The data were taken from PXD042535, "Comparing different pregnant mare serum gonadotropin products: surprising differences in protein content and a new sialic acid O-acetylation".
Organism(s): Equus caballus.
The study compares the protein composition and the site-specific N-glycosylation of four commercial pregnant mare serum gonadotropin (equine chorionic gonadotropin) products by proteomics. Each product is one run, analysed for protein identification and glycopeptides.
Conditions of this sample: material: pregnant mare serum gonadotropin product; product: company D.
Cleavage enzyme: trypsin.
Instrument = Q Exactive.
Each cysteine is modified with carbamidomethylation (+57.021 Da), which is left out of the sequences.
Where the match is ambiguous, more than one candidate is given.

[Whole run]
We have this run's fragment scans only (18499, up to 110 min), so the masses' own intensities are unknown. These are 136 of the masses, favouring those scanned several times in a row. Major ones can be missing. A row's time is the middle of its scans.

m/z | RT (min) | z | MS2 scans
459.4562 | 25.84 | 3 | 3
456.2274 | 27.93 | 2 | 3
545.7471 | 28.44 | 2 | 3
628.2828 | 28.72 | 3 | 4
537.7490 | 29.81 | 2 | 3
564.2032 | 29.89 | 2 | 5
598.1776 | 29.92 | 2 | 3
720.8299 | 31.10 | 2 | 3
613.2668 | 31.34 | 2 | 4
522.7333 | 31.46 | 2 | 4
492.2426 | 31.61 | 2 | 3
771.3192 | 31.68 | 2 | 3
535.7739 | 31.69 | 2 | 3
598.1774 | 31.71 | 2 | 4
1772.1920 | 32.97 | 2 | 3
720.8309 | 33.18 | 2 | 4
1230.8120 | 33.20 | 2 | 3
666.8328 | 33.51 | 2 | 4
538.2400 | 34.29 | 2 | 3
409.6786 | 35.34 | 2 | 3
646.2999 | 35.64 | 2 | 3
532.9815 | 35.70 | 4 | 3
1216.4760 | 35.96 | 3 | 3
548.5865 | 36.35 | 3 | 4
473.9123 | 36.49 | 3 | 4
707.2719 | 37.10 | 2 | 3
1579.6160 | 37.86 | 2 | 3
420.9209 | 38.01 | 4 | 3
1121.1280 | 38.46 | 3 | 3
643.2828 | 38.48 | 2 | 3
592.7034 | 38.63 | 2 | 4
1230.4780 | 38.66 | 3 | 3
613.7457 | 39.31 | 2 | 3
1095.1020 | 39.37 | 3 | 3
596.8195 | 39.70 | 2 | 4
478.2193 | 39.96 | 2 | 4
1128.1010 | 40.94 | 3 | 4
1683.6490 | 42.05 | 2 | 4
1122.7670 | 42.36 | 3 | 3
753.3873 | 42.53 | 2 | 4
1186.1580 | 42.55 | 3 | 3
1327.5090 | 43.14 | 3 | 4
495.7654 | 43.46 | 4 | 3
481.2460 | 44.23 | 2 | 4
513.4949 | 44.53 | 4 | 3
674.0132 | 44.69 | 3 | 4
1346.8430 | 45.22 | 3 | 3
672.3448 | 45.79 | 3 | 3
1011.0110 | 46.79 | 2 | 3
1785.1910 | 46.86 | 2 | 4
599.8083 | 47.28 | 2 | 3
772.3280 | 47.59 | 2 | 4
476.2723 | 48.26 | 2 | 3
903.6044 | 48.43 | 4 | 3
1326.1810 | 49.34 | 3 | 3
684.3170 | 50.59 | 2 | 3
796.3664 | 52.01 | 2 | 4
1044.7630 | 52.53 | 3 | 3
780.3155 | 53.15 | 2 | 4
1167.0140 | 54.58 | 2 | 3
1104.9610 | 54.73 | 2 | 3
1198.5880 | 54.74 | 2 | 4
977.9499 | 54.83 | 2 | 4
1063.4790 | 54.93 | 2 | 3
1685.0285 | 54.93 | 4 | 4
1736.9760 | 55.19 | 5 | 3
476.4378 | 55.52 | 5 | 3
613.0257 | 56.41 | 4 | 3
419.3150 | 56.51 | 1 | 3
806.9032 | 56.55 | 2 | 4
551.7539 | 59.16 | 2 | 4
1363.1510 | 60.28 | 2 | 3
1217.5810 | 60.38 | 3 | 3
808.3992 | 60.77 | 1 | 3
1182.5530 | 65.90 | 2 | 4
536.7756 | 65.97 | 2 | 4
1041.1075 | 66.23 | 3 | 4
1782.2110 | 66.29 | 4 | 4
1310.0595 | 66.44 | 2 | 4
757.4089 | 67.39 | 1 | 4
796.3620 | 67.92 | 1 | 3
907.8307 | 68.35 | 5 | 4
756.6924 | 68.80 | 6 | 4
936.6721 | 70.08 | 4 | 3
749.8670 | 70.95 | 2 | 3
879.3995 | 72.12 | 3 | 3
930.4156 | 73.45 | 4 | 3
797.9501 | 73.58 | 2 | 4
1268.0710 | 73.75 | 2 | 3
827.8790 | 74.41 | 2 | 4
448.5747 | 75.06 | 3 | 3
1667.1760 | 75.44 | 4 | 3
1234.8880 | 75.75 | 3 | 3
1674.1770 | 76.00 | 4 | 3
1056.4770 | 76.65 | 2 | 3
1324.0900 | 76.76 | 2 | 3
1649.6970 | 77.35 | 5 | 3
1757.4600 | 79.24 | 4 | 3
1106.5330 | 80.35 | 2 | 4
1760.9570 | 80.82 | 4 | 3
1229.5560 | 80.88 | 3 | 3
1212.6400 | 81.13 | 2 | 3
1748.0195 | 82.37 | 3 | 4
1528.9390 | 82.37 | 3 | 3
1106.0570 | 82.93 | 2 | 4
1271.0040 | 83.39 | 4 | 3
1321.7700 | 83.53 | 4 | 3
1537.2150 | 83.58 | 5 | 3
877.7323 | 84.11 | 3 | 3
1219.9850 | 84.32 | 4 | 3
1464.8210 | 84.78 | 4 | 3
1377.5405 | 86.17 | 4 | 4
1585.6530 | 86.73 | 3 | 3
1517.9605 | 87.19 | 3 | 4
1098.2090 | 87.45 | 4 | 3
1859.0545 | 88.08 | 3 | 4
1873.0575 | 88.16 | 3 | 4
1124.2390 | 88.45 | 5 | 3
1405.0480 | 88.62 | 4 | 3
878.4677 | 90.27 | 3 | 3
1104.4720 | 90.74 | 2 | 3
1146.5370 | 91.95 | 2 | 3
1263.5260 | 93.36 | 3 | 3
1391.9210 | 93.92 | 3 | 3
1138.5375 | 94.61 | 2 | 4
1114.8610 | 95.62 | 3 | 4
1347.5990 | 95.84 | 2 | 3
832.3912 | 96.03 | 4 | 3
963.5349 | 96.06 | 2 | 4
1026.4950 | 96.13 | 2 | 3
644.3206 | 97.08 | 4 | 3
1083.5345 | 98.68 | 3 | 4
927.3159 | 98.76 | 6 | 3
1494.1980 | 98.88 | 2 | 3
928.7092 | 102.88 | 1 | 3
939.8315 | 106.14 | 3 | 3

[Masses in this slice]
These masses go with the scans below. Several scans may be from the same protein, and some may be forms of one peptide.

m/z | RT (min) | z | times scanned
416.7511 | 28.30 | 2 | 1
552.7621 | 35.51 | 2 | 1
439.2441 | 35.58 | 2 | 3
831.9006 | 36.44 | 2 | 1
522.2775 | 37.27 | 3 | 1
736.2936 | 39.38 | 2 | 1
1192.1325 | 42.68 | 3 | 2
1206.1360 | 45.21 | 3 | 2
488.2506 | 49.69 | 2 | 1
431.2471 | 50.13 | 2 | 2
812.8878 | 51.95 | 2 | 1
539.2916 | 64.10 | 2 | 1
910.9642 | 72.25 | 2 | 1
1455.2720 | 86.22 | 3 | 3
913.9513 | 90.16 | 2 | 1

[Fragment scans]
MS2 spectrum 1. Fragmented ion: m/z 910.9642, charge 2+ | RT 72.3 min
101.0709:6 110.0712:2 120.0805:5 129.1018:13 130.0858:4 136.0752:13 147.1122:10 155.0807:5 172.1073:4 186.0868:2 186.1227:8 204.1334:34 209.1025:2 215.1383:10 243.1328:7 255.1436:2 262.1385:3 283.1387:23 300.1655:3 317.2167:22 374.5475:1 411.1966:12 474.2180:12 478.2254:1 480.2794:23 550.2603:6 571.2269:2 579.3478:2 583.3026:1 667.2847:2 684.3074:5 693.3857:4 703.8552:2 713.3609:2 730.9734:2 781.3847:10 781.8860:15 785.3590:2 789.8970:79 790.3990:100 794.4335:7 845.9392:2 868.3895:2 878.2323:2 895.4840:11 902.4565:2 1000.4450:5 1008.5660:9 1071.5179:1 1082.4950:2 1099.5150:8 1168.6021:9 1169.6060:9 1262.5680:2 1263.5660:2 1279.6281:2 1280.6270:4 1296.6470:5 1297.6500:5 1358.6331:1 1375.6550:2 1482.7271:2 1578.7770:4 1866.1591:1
Potential peptides:
#1 LEPGQQCLTTNVYLGK | 99%
Source protein: Lymphocyte antigen 6 family member G6C (LY6G6C, A0A9L0QYB5)
Labelled peaks: y1 +K = 147.1122, y2 +G = 204.1334, y3 +L = 317.2167, y4 +Y = 480.2794, y5 +V = 579.3478, y6 +N = 693.3857, y7 +T = 794.4335, y8 +T = 895.4840, y9 +L = 1008.5660, y10 +C = 1168.6021, y11 +Q = 1296.6470, y14 +PGQ = 1578.7770, y14^2+ = 789.8970, b2 +LE = 243.1328, y1-H2O = 129.1018, y1-NH3 = 130.0858, y2-H2O = 186.1227, y11-NH3 = 1279.6281, y12-H2O^2+ = 703.8552, y14-NH3^2+ = 781.3847, a2 = 215.1383, internal PG = 155.0807, internal GQ = 186.0868, internal PGQ = 283.1387, internal PGQQ = 411.1966, internal TNVY = 478.2254, internal PGQQC = 571.2269, internal PGQQCL = 684.3074, imm. Q = 101.0709, imm. Y = 136.0752, y14-NH3^2+ 13C = 781.8860, y14^2+ 13C = 790.3990, y10 13C = 1169.6060, y11 13C = 1297.6500

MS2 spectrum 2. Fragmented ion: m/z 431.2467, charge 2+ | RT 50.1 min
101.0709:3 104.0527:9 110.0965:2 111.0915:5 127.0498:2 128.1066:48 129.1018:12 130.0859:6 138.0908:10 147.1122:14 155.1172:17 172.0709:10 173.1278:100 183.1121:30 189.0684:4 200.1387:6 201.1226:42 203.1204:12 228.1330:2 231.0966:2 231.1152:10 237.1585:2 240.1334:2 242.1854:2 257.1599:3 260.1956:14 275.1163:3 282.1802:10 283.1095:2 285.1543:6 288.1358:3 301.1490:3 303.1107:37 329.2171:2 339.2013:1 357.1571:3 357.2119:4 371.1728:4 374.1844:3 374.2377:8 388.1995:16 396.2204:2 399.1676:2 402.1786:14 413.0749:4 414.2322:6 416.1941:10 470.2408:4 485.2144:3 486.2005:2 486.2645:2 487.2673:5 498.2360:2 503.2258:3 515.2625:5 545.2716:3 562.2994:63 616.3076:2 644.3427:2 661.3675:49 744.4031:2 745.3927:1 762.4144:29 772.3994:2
Potential peptides:
#1 VTVMGNIK | 99%
Source protein: Glycoprotein hormones alpha chain (CGA, P01220)
Labelled peaks: y1 +K = 147.1122, y2 +I = 260.1956, y3 +N = 374.2377, y5 +MG = 562.2994, y6 +V = 661.3675, y7 +T = 762.4144, b2 +VT = 201.1226, y1-H2O = 129.1018, y1-NH3 = 130.0859, y2-H2O = 242.1854, y3-NH3 = 357.2119, y4-NH3 = 414.2322, y5-NH3 = 545.2716, y6-NH3 = 644.3427, y7-H2O = 744.4031, y7-NH3 = 745.3927, b2-H2O = 183.1121, b3-H2O = 282.1802, b5-H2O = 470.2408, a2 = 173.1278, internal GN = 172.0709, internal MG = 189.0684, internal NI-CO = 200.1387, internal VM-CO = 203.1204, internal NI = 228.1330, internal VM = 231.1152, internal GNI = 285.1543, internal VMG = 288.1358, internal MGN = 303.1107, internal VMGN = 402.1786, internal MGNI = 416.1941, imm. M = 104.0527

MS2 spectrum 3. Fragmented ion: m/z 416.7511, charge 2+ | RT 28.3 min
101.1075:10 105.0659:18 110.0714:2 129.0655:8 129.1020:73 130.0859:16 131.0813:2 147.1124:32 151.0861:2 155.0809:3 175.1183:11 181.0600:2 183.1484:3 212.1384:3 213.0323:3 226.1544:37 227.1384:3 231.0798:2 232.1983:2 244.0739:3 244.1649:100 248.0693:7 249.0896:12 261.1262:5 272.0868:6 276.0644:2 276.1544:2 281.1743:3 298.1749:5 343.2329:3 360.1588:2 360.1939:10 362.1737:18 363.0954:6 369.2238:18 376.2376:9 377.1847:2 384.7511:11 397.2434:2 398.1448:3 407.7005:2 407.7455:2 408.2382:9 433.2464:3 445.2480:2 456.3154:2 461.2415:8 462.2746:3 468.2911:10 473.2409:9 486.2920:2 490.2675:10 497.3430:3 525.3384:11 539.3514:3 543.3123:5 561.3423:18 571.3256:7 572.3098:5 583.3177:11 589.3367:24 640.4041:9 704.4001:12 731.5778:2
Potential peptides:
#1 KTM[Oxidation]LVPK | 99%
Source protein: Glycoprotein hormones alpha chain (CGA, P01220)
Labelled peaks: y1 +K = 147.1124, y2 +P = 244.1649, y3 +V = 343.2329, y4 +L = 456.3154, y6 +TM[Oxidation] = 704.4001, b3 +KTM[Oxidation] = 377.1847, b4 +L = 490.2675, b5 +V = 589.3367, y1-H2O = 129.1020, y1-NH3 = 130.0859, y2-H2O = 226.1544, y2-NH3 = 227.1384, y5-CH4SO = 539.3514, y6-CH4SO = 640.4041, b2-H2O = 212.1384, b3-NH3 = 360.1588, b4-NH3 = 473.2409, b5-CH4SO = 525.3384, b5-H2O = 571.3256, b5-NH3 = 572.3098, a1 = 101.1075, a4 = 462.2746, a5 = 561.3423, precursor-CH4SO^2+ = 384.7511, precursor-H2O^2+ = 407.7455, precursor-NH3^2+ = 408.2382, internal M[Oxidation]LV = 360.1939, internal TM[Oxidation]L = 362.1737, internal TM[Oxidation]LV = 461.2415

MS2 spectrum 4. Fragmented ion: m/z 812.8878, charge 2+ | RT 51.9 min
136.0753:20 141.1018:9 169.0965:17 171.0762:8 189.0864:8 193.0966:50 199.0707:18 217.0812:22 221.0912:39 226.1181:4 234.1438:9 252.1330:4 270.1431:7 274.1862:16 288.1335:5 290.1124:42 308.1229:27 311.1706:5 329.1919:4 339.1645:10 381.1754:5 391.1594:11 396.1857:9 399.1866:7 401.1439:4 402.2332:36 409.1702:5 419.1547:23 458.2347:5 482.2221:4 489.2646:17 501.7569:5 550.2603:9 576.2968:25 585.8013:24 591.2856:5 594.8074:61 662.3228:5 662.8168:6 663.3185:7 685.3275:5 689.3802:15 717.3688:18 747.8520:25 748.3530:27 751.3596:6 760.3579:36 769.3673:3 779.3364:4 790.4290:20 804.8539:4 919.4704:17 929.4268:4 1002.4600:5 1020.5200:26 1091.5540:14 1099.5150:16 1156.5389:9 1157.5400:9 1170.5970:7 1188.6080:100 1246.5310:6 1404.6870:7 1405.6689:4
Potential peptides:
#1 GYSEPATETLSSPASK | 99%
Source protein: Protein HEG homolog 1 (HEG1, A0A9L0S3K4)
Labelled peaks: y2 +SK = 234.1438, y4 +PA = 402.2332, y5 +S = 489.2646, y6 +S = 576.2968, y7 +L = 689.3802, y8 +T = 790.4290, y9 +E = 919.4704, y10 +T = 1020.5200, y11 +A = 1091.5540, y12 +P = 1188.6080, y12^2+ = 594.8074, y14 +SE = 1404.6870, b2 +GY = 221.0912, b3 +S = 308.1229, y10-H2O^2+ = 501.7569, y12-H2O = 1170.5970, y12-H2O^2+ = 585.8013, b3-H2O = 290.1124, b4-H2O = 419.1547, a2 = 193.0966, internal PA-CO = 141.1018, internal PA = 169.0965, internal SE-CO = 189.0864, internal SE-H2O = 199.0707, internal SE = 217.0812, internal PAT-H2O = 252.1330, internal PAT = 270.1431, internal EPAT = 399.1866, imm. Y = 136.0753

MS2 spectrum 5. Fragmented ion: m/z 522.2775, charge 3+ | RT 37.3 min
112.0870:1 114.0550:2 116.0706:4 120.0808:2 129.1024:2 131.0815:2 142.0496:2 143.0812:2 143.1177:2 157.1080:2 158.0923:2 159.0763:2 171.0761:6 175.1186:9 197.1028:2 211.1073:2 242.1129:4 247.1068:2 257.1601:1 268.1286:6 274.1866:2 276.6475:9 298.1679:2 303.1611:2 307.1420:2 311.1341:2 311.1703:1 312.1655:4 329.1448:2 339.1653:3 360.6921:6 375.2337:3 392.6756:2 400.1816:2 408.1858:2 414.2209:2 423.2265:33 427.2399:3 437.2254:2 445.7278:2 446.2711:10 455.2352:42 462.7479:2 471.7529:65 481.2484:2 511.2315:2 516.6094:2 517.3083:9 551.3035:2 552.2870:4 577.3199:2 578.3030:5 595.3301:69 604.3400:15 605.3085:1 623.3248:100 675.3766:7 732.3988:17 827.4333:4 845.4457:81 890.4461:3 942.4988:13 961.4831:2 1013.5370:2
Potential peptides:
#1 RGPSGPAPP[Oxidation]GASAATVR | 90%
Source protein: Protein HEG homolog 1 (HEG1, A0A9L0S3K4)
Labelled peaks: y1 +R = 175.1186, y2 +V = 274.1866, y3 +T = 375.2337, y4 +A = 446.2711, y5 +A = 517.3083, y6 +S = 604.3400, y7 +A = 675.3766, y8 +G = 732.3988, y9 +P[Oxidation] = 845.4457, y9^2+ = 423.2265, y10 +P = 942.4988, y10^2+ = 471.7529, y11 +A = 1013.5370, b5 = 455.2352, b6 +P = 552.2870, b6^2+ = 276.6475, b7 +A = 623.3248, b7^2+ = 312.1655, b8^2+ +P = 360.6921, b10 +P[Oxidation]G = 890.4461, b10^2+ = 445.7278, b11 +A = 961.4831, b11^2+ = 481.2484, y1-H2O = 157.1080, y1-NH3 = 158.0923, y2-NH3 = 257.1601, y9-H2O = 827.4333, y9-H2O^2+ = 414.2209, y10-H2O^2+ = 462.7479, b2-NH3 = 197.1028, b5-H2O = 437.2254, b7-H2O = 605.3085, b7-H2O^2+ = 303.1611, a5 = 427.2399, a7 = 595.3301, internal AS-CO = 131.0815, internal AA = 143.0812, internal AS = 159.0763, internal P[Oxidation]G = 171.0761, internal PP[Oxidation] = 211.1073, internal GPS = 242.1129, internal PP[Oxidation]G = 268.1286, internal P[Oxidation]GAS = 329.1448, internal PSGP = 339.1653, internal P[Oxidation]GASA = 400.1816, imm. R-NH3 = 112.0870

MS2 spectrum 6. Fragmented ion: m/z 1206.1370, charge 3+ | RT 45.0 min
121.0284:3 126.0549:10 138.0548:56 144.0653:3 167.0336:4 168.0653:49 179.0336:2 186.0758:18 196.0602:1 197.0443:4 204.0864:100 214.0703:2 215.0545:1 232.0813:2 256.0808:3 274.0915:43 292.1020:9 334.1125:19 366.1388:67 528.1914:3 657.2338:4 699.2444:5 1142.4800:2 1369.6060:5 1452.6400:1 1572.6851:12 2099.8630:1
Potential peptides: unidentified

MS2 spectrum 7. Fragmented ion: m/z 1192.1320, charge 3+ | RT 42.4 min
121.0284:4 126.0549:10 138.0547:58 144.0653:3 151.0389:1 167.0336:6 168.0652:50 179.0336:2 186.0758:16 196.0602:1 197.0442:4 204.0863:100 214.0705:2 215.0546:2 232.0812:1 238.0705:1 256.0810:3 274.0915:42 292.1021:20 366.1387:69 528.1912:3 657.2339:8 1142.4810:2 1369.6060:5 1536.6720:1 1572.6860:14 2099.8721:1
Potential peptides: unknown

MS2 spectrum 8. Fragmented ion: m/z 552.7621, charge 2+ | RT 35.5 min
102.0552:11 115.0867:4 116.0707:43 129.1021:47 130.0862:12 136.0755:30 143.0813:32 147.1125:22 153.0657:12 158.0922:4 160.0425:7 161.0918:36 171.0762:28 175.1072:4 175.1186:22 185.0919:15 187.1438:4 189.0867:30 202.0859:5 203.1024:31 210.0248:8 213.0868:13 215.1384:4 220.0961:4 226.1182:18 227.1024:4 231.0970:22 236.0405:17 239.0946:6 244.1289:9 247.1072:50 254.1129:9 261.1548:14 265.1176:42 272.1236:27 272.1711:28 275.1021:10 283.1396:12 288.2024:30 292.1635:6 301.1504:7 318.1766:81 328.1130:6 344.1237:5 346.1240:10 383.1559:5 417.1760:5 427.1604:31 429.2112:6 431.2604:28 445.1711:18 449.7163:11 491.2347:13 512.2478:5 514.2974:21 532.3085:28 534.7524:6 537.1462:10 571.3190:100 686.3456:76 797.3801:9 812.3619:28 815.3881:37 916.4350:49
Potential peptides:
#1 STTEDGPELR | 99%
Source protein: Protein HEG homolog 1 (HEG1, A0A9L0S3K4)
Labelled peaks: y1 +R = 175.1186, y2 +L = 288.2024, y4 +PE = 514.2974, y5 +G = 571.3190, y6 +D = 686.3456, y7 +E = 815.3881, y8 +T = 916.4350, b2 +ST = 189.0867, y1-NH3 = 158.0922, y7-H2O = 797.3801, y8-H2O^2+ = 449.7163, b2-H2O = 171.0762, b3-H2O = 272.1236, a2 = 161.0918, internal TED-H2O = 328.1130, internal TED = 346.1240, imm. E = 102.0552

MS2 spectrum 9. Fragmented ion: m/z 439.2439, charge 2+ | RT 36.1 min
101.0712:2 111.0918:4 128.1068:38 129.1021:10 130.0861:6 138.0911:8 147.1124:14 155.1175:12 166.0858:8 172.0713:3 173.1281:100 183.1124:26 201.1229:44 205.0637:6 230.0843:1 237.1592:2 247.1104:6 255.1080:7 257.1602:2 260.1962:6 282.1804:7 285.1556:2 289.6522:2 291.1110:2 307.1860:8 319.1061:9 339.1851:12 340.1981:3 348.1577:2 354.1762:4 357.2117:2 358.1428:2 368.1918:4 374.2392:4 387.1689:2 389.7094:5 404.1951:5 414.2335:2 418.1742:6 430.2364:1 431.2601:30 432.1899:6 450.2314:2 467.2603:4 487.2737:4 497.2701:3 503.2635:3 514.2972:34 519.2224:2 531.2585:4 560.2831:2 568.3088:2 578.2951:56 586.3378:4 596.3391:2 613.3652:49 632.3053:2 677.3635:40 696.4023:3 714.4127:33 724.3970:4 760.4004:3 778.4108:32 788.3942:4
Relative to scan 2, this peptide measures about 15.99 Da heavier. The peaks in common include that scan's b2, y1, y2 and y3. Moved by the same mass: scan 2's y5 to 578.2951, y6 to 677.3635, y7 to 778.4108.
Potential peptides:
#1 VTVM[Oxidation]GNIK | 99%
Source protein: Glycoprotein hormones alpha chain (CGA, P01220)
Labelled peaks: y1 +K = 147.1124, y2 +I = 260.1962, y3 +N = 374.2392, y4 +G = 431.2601, y5 +M[Oxidation] = 578.2951, y5^2+ = 289.6522, y6 +V = 677.3635, y6^2+ = 339.1851, y7 +T = 778.4108, y7^2+ = 389.7094, b2 +VT = 201.1229, y1-H2O = 129.1021, y1-NH3 = 130.0861, y3-NH3 = 357.2117, y4-NH3 = 414.2335, y5-CH4SO = 514.2972, y6-CH4SO = 613.3652, y6-CH4SO^2+ = 307.1860, y7-CH4SO = 714.4127, y7-H2O = 760.4004, b2-H2O = 183.1124, b3-H2O = 282.1804, a2 = 173.1281, precursor-H2O^2+ = 430.2364, internal GN = 172.0713, internal M[Oxidation]G = 205.0637, internal VM[Oxidation] = 247.1104, internal GNI = 285.1556, internal M[Oxidation]GN = 319.1061, internal TVM[Oxidation] = 348.1577, internal VM[Oxidation]GN = 418.1742, internal M[Oxidation]GNI = 432.1899

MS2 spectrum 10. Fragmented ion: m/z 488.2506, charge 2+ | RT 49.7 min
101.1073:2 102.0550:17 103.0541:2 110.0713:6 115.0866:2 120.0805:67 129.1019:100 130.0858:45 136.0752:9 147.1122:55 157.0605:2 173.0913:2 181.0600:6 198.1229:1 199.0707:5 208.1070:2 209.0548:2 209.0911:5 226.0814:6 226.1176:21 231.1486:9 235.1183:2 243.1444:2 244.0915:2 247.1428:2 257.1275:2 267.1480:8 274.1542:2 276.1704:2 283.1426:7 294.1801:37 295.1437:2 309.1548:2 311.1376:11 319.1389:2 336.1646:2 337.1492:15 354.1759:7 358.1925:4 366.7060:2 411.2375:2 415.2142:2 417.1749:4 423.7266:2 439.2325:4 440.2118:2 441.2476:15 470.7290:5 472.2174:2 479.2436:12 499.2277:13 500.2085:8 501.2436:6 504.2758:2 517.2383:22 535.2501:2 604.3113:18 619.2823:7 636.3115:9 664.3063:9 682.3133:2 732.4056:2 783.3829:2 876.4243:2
Potential peptides:
#1 ENKYFFK | 99%
Source protein: Glycoprotein hormones alpha chain (CGA, P01220)
Labelled peaks: y1 +K = 147.1122, y2 +F = 294.1801, y3 +F = 441.2476, y4 +Y = 604.3113, y5 +K = 732.4056, y5^2+ = 366.7060, y6^2+ +N = 423.7266, b2 +EN = 244.0915, b4 +KY = 535.2501, b5 +F = 682.3133, y1-H2O = 129.1019, y1-NH3 = 130.0858, y2-H2O = 276.1704, y5-NH3^2+ = 358.1925, y6-NH3^2+ = 415.2142, b2-H2O = 226.0814, b3-H2O = 354.1759, b4-H2O = 517.2383, b5-H2O = 664.3063, a1 = 102.0550, precursor-H2O^2+ = 479.2436, internal NK = 243.1444, internal FF-CO = 267.1480, internal YF-CO = 283.1426, internal FF = 295.1437, internal YF = 311.1376, internal KYF = 439.2325, imm. K = 101.1073, imm. F = 120.0805, imm. Y = 136.0752

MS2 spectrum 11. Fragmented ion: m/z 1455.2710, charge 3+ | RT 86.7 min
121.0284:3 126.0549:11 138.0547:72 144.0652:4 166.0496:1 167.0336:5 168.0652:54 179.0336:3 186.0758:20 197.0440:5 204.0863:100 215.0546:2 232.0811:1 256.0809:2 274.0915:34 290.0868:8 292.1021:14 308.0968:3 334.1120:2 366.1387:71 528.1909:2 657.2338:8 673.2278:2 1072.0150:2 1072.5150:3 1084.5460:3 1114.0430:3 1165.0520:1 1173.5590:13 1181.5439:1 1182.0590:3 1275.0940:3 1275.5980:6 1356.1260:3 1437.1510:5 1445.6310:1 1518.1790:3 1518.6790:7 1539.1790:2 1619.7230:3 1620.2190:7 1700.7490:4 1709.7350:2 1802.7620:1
Potential peptides: no peptide assigned

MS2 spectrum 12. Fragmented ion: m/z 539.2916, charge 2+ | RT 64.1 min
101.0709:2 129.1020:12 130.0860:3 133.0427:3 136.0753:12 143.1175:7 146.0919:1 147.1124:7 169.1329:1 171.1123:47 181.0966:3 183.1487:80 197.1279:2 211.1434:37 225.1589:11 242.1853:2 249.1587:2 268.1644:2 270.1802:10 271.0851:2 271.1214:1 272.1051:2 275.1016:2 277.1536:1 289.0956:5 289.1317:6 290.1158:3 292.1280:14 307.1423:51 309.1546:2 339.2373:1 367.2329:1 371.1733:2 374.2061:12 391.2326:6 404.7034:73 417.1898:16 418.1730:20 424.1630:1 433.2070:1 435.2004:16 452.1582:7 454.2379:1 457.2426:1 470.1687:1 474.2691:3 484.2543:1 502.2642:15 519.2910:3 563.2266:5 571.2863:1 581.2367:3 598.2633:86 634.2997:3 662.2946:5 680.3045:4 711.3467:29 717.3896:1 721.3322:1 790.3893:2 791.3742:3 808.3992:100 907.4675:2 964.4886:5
Potential peptides:
#1 LGVPIYQCK | 99%
Source protein: Glycoprotein hormones alpha chain (CGA, P01220)
Labelled peaks: y1 +K = 147.1124, y2 +C = 307.1423, y3 +Q = 435.2004, y4 +Y = 598.2633, y5 +I = 711.3467, y6 +P = 808.3992, y6^2+ = 404.7034, y7 +V = 907.4675, y7^2+ = 454.2379, y8 +G = 964.4886, b2 +LG = 171.1123, b3 +V = 270.1802, b4 +P = 367.2329, y1-H2O = 129.1020, y1-NH3 = 130.0860, y2-H2O = 289.1317, y2-NH3 = 290.1158, y3-H2O = 417.1898, y3-NH3 = 418.1730, y4-NH3 = 581.2367, y6-NH3 = 791.3742, a2 = 143.1175, a3 = 242.1853, a4 = 339.2373, internal VP-CO = 169.1329, internal PI-CO = 183.1487, internal VP = 197.1279, internal PI = 211.1434, internal IY-CO = 249.1587, internal IY = 277.1536, internal QC = 289.0956, internal YQ = 292.1280, internal PIY = 374.2061, internal YQC = 452.1582, internal PIYQ = 502.2642, internal PIYQC = 662.2946, imm. Q = 101.0709, imm. C(cam) = 133.0427, imm. Y = 136.0753

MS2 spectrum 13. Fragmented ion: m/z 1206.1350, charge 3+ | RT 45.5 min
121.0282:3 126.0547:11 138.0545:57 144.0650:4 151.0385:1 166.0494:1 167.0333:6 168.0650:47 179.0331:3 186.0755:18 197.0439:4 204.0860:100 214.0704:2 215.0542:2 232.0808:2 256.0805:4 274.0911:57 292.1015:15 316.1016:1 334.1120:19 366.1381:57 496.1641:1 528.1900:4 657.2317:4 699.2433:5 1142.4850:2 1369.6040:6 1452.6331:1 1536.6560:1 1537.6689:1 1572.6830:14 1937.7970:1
Potential peptides: no reliable match

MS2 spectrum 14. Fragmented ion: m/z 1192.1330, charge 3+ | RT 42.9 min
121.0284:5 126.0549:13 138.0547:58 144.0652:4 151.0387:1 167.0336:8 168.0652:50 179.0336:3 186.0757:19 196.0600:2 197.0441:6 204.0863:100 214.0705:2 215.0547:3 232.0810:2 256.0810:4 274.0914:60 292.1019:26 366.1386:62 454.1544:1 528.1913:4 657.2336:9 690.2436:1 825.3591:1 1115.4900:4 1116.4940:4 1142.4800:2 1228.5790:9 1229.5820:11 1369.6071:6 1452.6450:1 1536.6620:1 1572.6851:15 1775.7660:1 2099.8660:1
Potential peptides: no confident match

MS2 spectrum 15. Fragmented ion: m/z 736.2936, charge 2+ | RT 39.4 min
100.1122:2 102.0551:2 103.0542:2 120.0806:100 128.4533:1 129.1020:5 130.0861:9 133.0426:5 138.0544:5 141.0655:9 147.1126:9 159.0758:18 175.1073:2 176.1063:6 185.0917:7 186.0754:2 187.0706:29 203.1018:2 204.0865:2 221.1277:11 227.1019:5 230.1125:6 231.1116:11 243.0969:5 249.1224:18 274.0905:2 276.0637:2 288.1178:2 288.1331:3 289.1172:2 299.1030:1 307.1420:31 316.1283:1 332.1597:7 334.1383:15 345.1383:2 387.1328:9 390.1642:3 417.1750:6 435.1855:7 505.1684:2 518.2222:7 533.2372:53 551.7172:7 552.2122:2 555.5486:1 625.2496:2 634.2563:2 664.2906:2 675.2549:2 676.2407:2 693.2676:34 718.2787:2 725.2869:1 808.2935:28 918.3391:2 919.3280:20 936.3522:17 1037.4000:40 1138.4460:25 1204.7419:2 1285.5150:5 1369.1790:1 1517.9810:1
Potential peptides:
#1 GEFTTQDCPECK | 99%
Source protein: Glycoprotein hormones alpha chain (CGA, P01220)
Labelled peaks: y1 +K = 147.1126, y2 +C = 307.1420, y4 +PE = 533.2372, y5 +C = 693.2676, y6 +D = 808.2935, y7 +Q = 936.3522, y8 +T = 1037.4000, y9 +T = 1138.4460, y10 +F = 1285.5150, b2 +GE = 187.0706, b3 +F = 334.1383, b4 +T = 435.1855, b6 +TQ = 664.2906, y1-H2O = 129.1020, y1-NH3 = 130.0861, y5-H2O = 675.2549, y5-NH3 = 676.2407, y7-H2O = 918.3391, y7-NH3 = 919.3280, y10-H2O^2+ = 634.2563, b3-H2O = 316.1283, b4-H2O = 417.1750, b5-H2O = 518.2222, a2 = 159.0758, internal TT-CO = 175.1073, internal TT-H2O = 185.0917, internal TT = 203.1018, internal FT-CO = 221.1277, internal PE = 227.1019, internal TQ = 230.1125, internal FT-H2O = 231.1116, internal FT = 249.1224, internal DC = 276.0637, internal TQD = 345.1383, internal CPE = 387.1328, internal TQDC = 505.1684, imm. E = 102.0551, imm. F = 120.0806, imm. C(cam) = 133.0426

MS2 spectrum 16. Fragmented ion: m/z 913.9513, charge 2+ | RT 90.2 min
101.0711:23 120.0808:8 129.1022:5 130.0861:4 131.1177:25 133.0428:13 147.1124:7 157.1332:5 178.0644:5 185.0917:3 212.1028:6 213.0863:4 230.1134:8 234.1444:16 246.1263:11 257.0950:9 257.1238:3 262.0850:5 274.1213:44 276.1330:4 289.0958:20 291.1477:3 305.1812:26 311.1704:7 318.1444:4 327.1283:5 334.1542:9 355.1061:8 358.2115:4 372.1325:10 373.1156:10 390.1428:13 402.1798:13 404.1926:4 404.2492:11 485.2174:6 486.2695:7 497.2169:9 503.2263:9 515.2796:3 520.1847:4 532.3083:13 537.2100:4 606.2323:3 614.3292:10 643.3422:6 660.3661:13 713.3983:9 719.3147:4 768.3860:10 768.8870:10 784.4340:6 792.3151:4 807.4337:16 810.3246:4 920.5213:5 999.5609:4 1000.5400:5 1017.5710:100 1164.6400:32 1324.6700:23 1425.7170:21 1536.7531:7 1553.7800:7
Potential peptides:
#1 LCQTCFPLFQQVASK | 99%
Source protein: Osteoclastosis associated transmembrane protein 1 (OSTM1, A0A9L0RHZ6)
Labelled peaks: y1 +K = 147.1124, y2 +S = 234.1444, y3 +A = 305.1812, y4 +V = 404.2492, y5 +Q = 532.3083, y6 +Q = 660.3661, y7 +F = 807.4337, y8 +L = 920.5213, y9 +P = 1017.5710, y10 +F = 1164.6400, y11 +C = 1324.6700, y12 +T = 1425.7170, y13 +Q = 1553.7800, b2 +LC = 274.1213, b3 +Q = 402.1798, b4 +T = 503.2263, b6 +CF = 810.3246, y1-H2O = 129.1022, y1-NH3 = 130.0861, y5-NH3 = 515.2796, y6-NH3 = 643.3422, y9-H2O = 999.5609, y9-NH3 = 1000.5400, y13-NH3 = 1536.7531, y13-H2O^2+ = 768.3860, b4-H2O = 485.2174, b6-H2O = 792.3151, a2 = 246.1263, internal QT-H2O = 212.1028, internal QT = 230.1134, internal QQ = 257.1238, internal TC = 262.0850, internal FQ = 276.1330, internal CQ = 289.0958, internal FPL = 358.2115, internal CQT-H2O = 372.1325, internal CQT = 390.1428, internal FQQ = 404.1926, internal PLFQ = 486.2695, internal QTCF = 537.2100, internal PLFQQ = 614.3292, internal PLFQQV = 713.3983, imm. Q = 101.0711, imm. F = 120.0808, imm. C(cam) = 133.0428, y13-H2O^2+ 13C = 768.8870

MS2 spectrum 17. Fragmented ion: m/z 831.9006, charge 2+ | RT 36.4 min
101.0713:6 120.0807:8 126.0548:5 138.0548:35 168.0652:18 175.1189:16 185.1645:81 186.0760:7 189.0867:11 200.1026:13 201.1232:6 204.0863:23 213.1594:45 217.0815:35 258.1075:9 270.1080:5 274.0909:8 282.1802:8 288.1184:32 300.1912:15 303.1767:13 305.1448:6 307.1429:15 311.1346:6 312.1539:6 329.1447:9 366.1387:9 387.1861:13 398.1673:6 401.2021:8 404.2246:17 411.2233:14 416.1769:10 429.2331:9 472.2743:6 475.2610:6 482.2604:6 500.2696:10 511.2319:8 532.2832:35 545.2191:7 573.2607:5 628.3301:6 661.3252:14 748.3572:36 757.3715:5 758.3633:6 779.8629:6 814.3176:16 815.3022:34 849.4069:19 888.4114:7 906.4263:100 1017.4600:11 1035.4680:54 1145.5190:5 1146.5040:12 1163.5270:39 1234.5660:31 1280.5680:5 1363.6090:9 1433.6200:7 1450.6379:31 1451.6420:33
Potential peptides:
#1 VISEAQEGTSEGATGAR | 99%
Source protein: Protein HEG homolog 1 (HEG1, A0A9L0S3K4)
Labelled peaks: y1 +R = 175.1189, y3 +GA = 303.1767, y4 +T = 404.2246, y5 +A = 475.2610, y6 +G = 532.2832, y7 +E = 661.3252, y8 +S = 748.3572, y9 +T = 849.4069, y10 +G = 906.4263, y11 +E = 1035.4680, y12 +Q = 1163.5270, y13 +A = 1234.5660, y14 +E = 1363.6090, y15 +S = 1450.6379, b2 +VI = 213.1594, b3 +S = 300.1912, b4 +E = 429.2331, b5 +A = 500.2696, b6 +Q = 628.3301, b7 +E = 757.3715, y10-H2O = 888.4114, y11-H2O = 1017.4600, y12-H2O = 1145.5190, y12-NH3 = 1146.5040, y12-H2O^2+ = 573.2607, y15-NH3 = 1433.6200, b3-H2O = 282.1802, b4-H2O = 411.2233, b5-H2O = 482.2604, a2 = 185.1645, a5 = 472.2743, internal TS = 189.0867, internal AQ = 200.1026, internal IS = 201.1232, internal SE = 217.0815, internal QE = 258.1075, internal SEA-H2O = 270.1080, internal SEA = 288.1184, internal EAQ-H2O = 311.1346, internal EAQ = 329.1447, internal ISEA = 401.2021, internal SEAQ = 416.1769, imm. Q = 101.0713, y15 13C = 1451.6420

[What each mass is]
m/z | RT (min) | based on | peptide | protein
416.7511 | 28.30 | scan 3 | KTM[Oxidation]LVPK | CGA
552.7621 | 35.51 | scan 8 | STTEDGPELR | HEG1
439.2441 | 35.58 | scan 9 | VTVM[Oxidation]GNIK | CGA
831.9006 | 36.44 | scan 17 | VISEAQEGTSEGATGAR | HEG1
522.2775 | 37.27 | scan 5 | RGPSGPAPP[Oxidation]GASAATVR | HEG1
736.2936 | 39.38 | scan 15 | GEFTTQDCPECK | CGA
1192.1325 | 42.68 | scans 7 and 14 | not assigned | -
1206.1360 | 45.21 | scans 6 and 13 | not assigned | -
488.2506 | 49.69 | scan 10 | ENKYFFK | CGA
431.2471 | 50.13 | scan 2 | VTVMGNIK | CGA
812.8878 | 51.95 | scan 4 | GYSEPATETLSSPASK | HEG1
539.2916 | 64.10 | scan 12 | LGVPIYQCK | CGA
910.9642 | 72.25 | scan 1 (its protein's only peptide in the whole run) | LEPGQQCLTTNVYLGK | LY6G6C (rests on one peptide)
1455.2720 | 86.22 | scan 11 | not assigned | -
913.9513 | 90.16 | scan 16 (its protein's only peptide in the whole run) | LCQTCFPLFQQVASK | OSTM1 (rests on one peptide)

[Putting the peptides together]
- Scans 2, 3, 9, 10, 12 and 15: 5 peptides of Glycoprotein hormones alpha chain (CGA, P01220). These scans cover residues 28-39, 42-57, 73-79 and 96-103 of its 120 residues.
- Scans 4, 5, 8 and 17: 4 peptides of Protein HEG homolog 1 (HEG1, A0A9L0S3K4). These scans cover residues 79-95, 394-409 and 421-447 of its 1365 residues.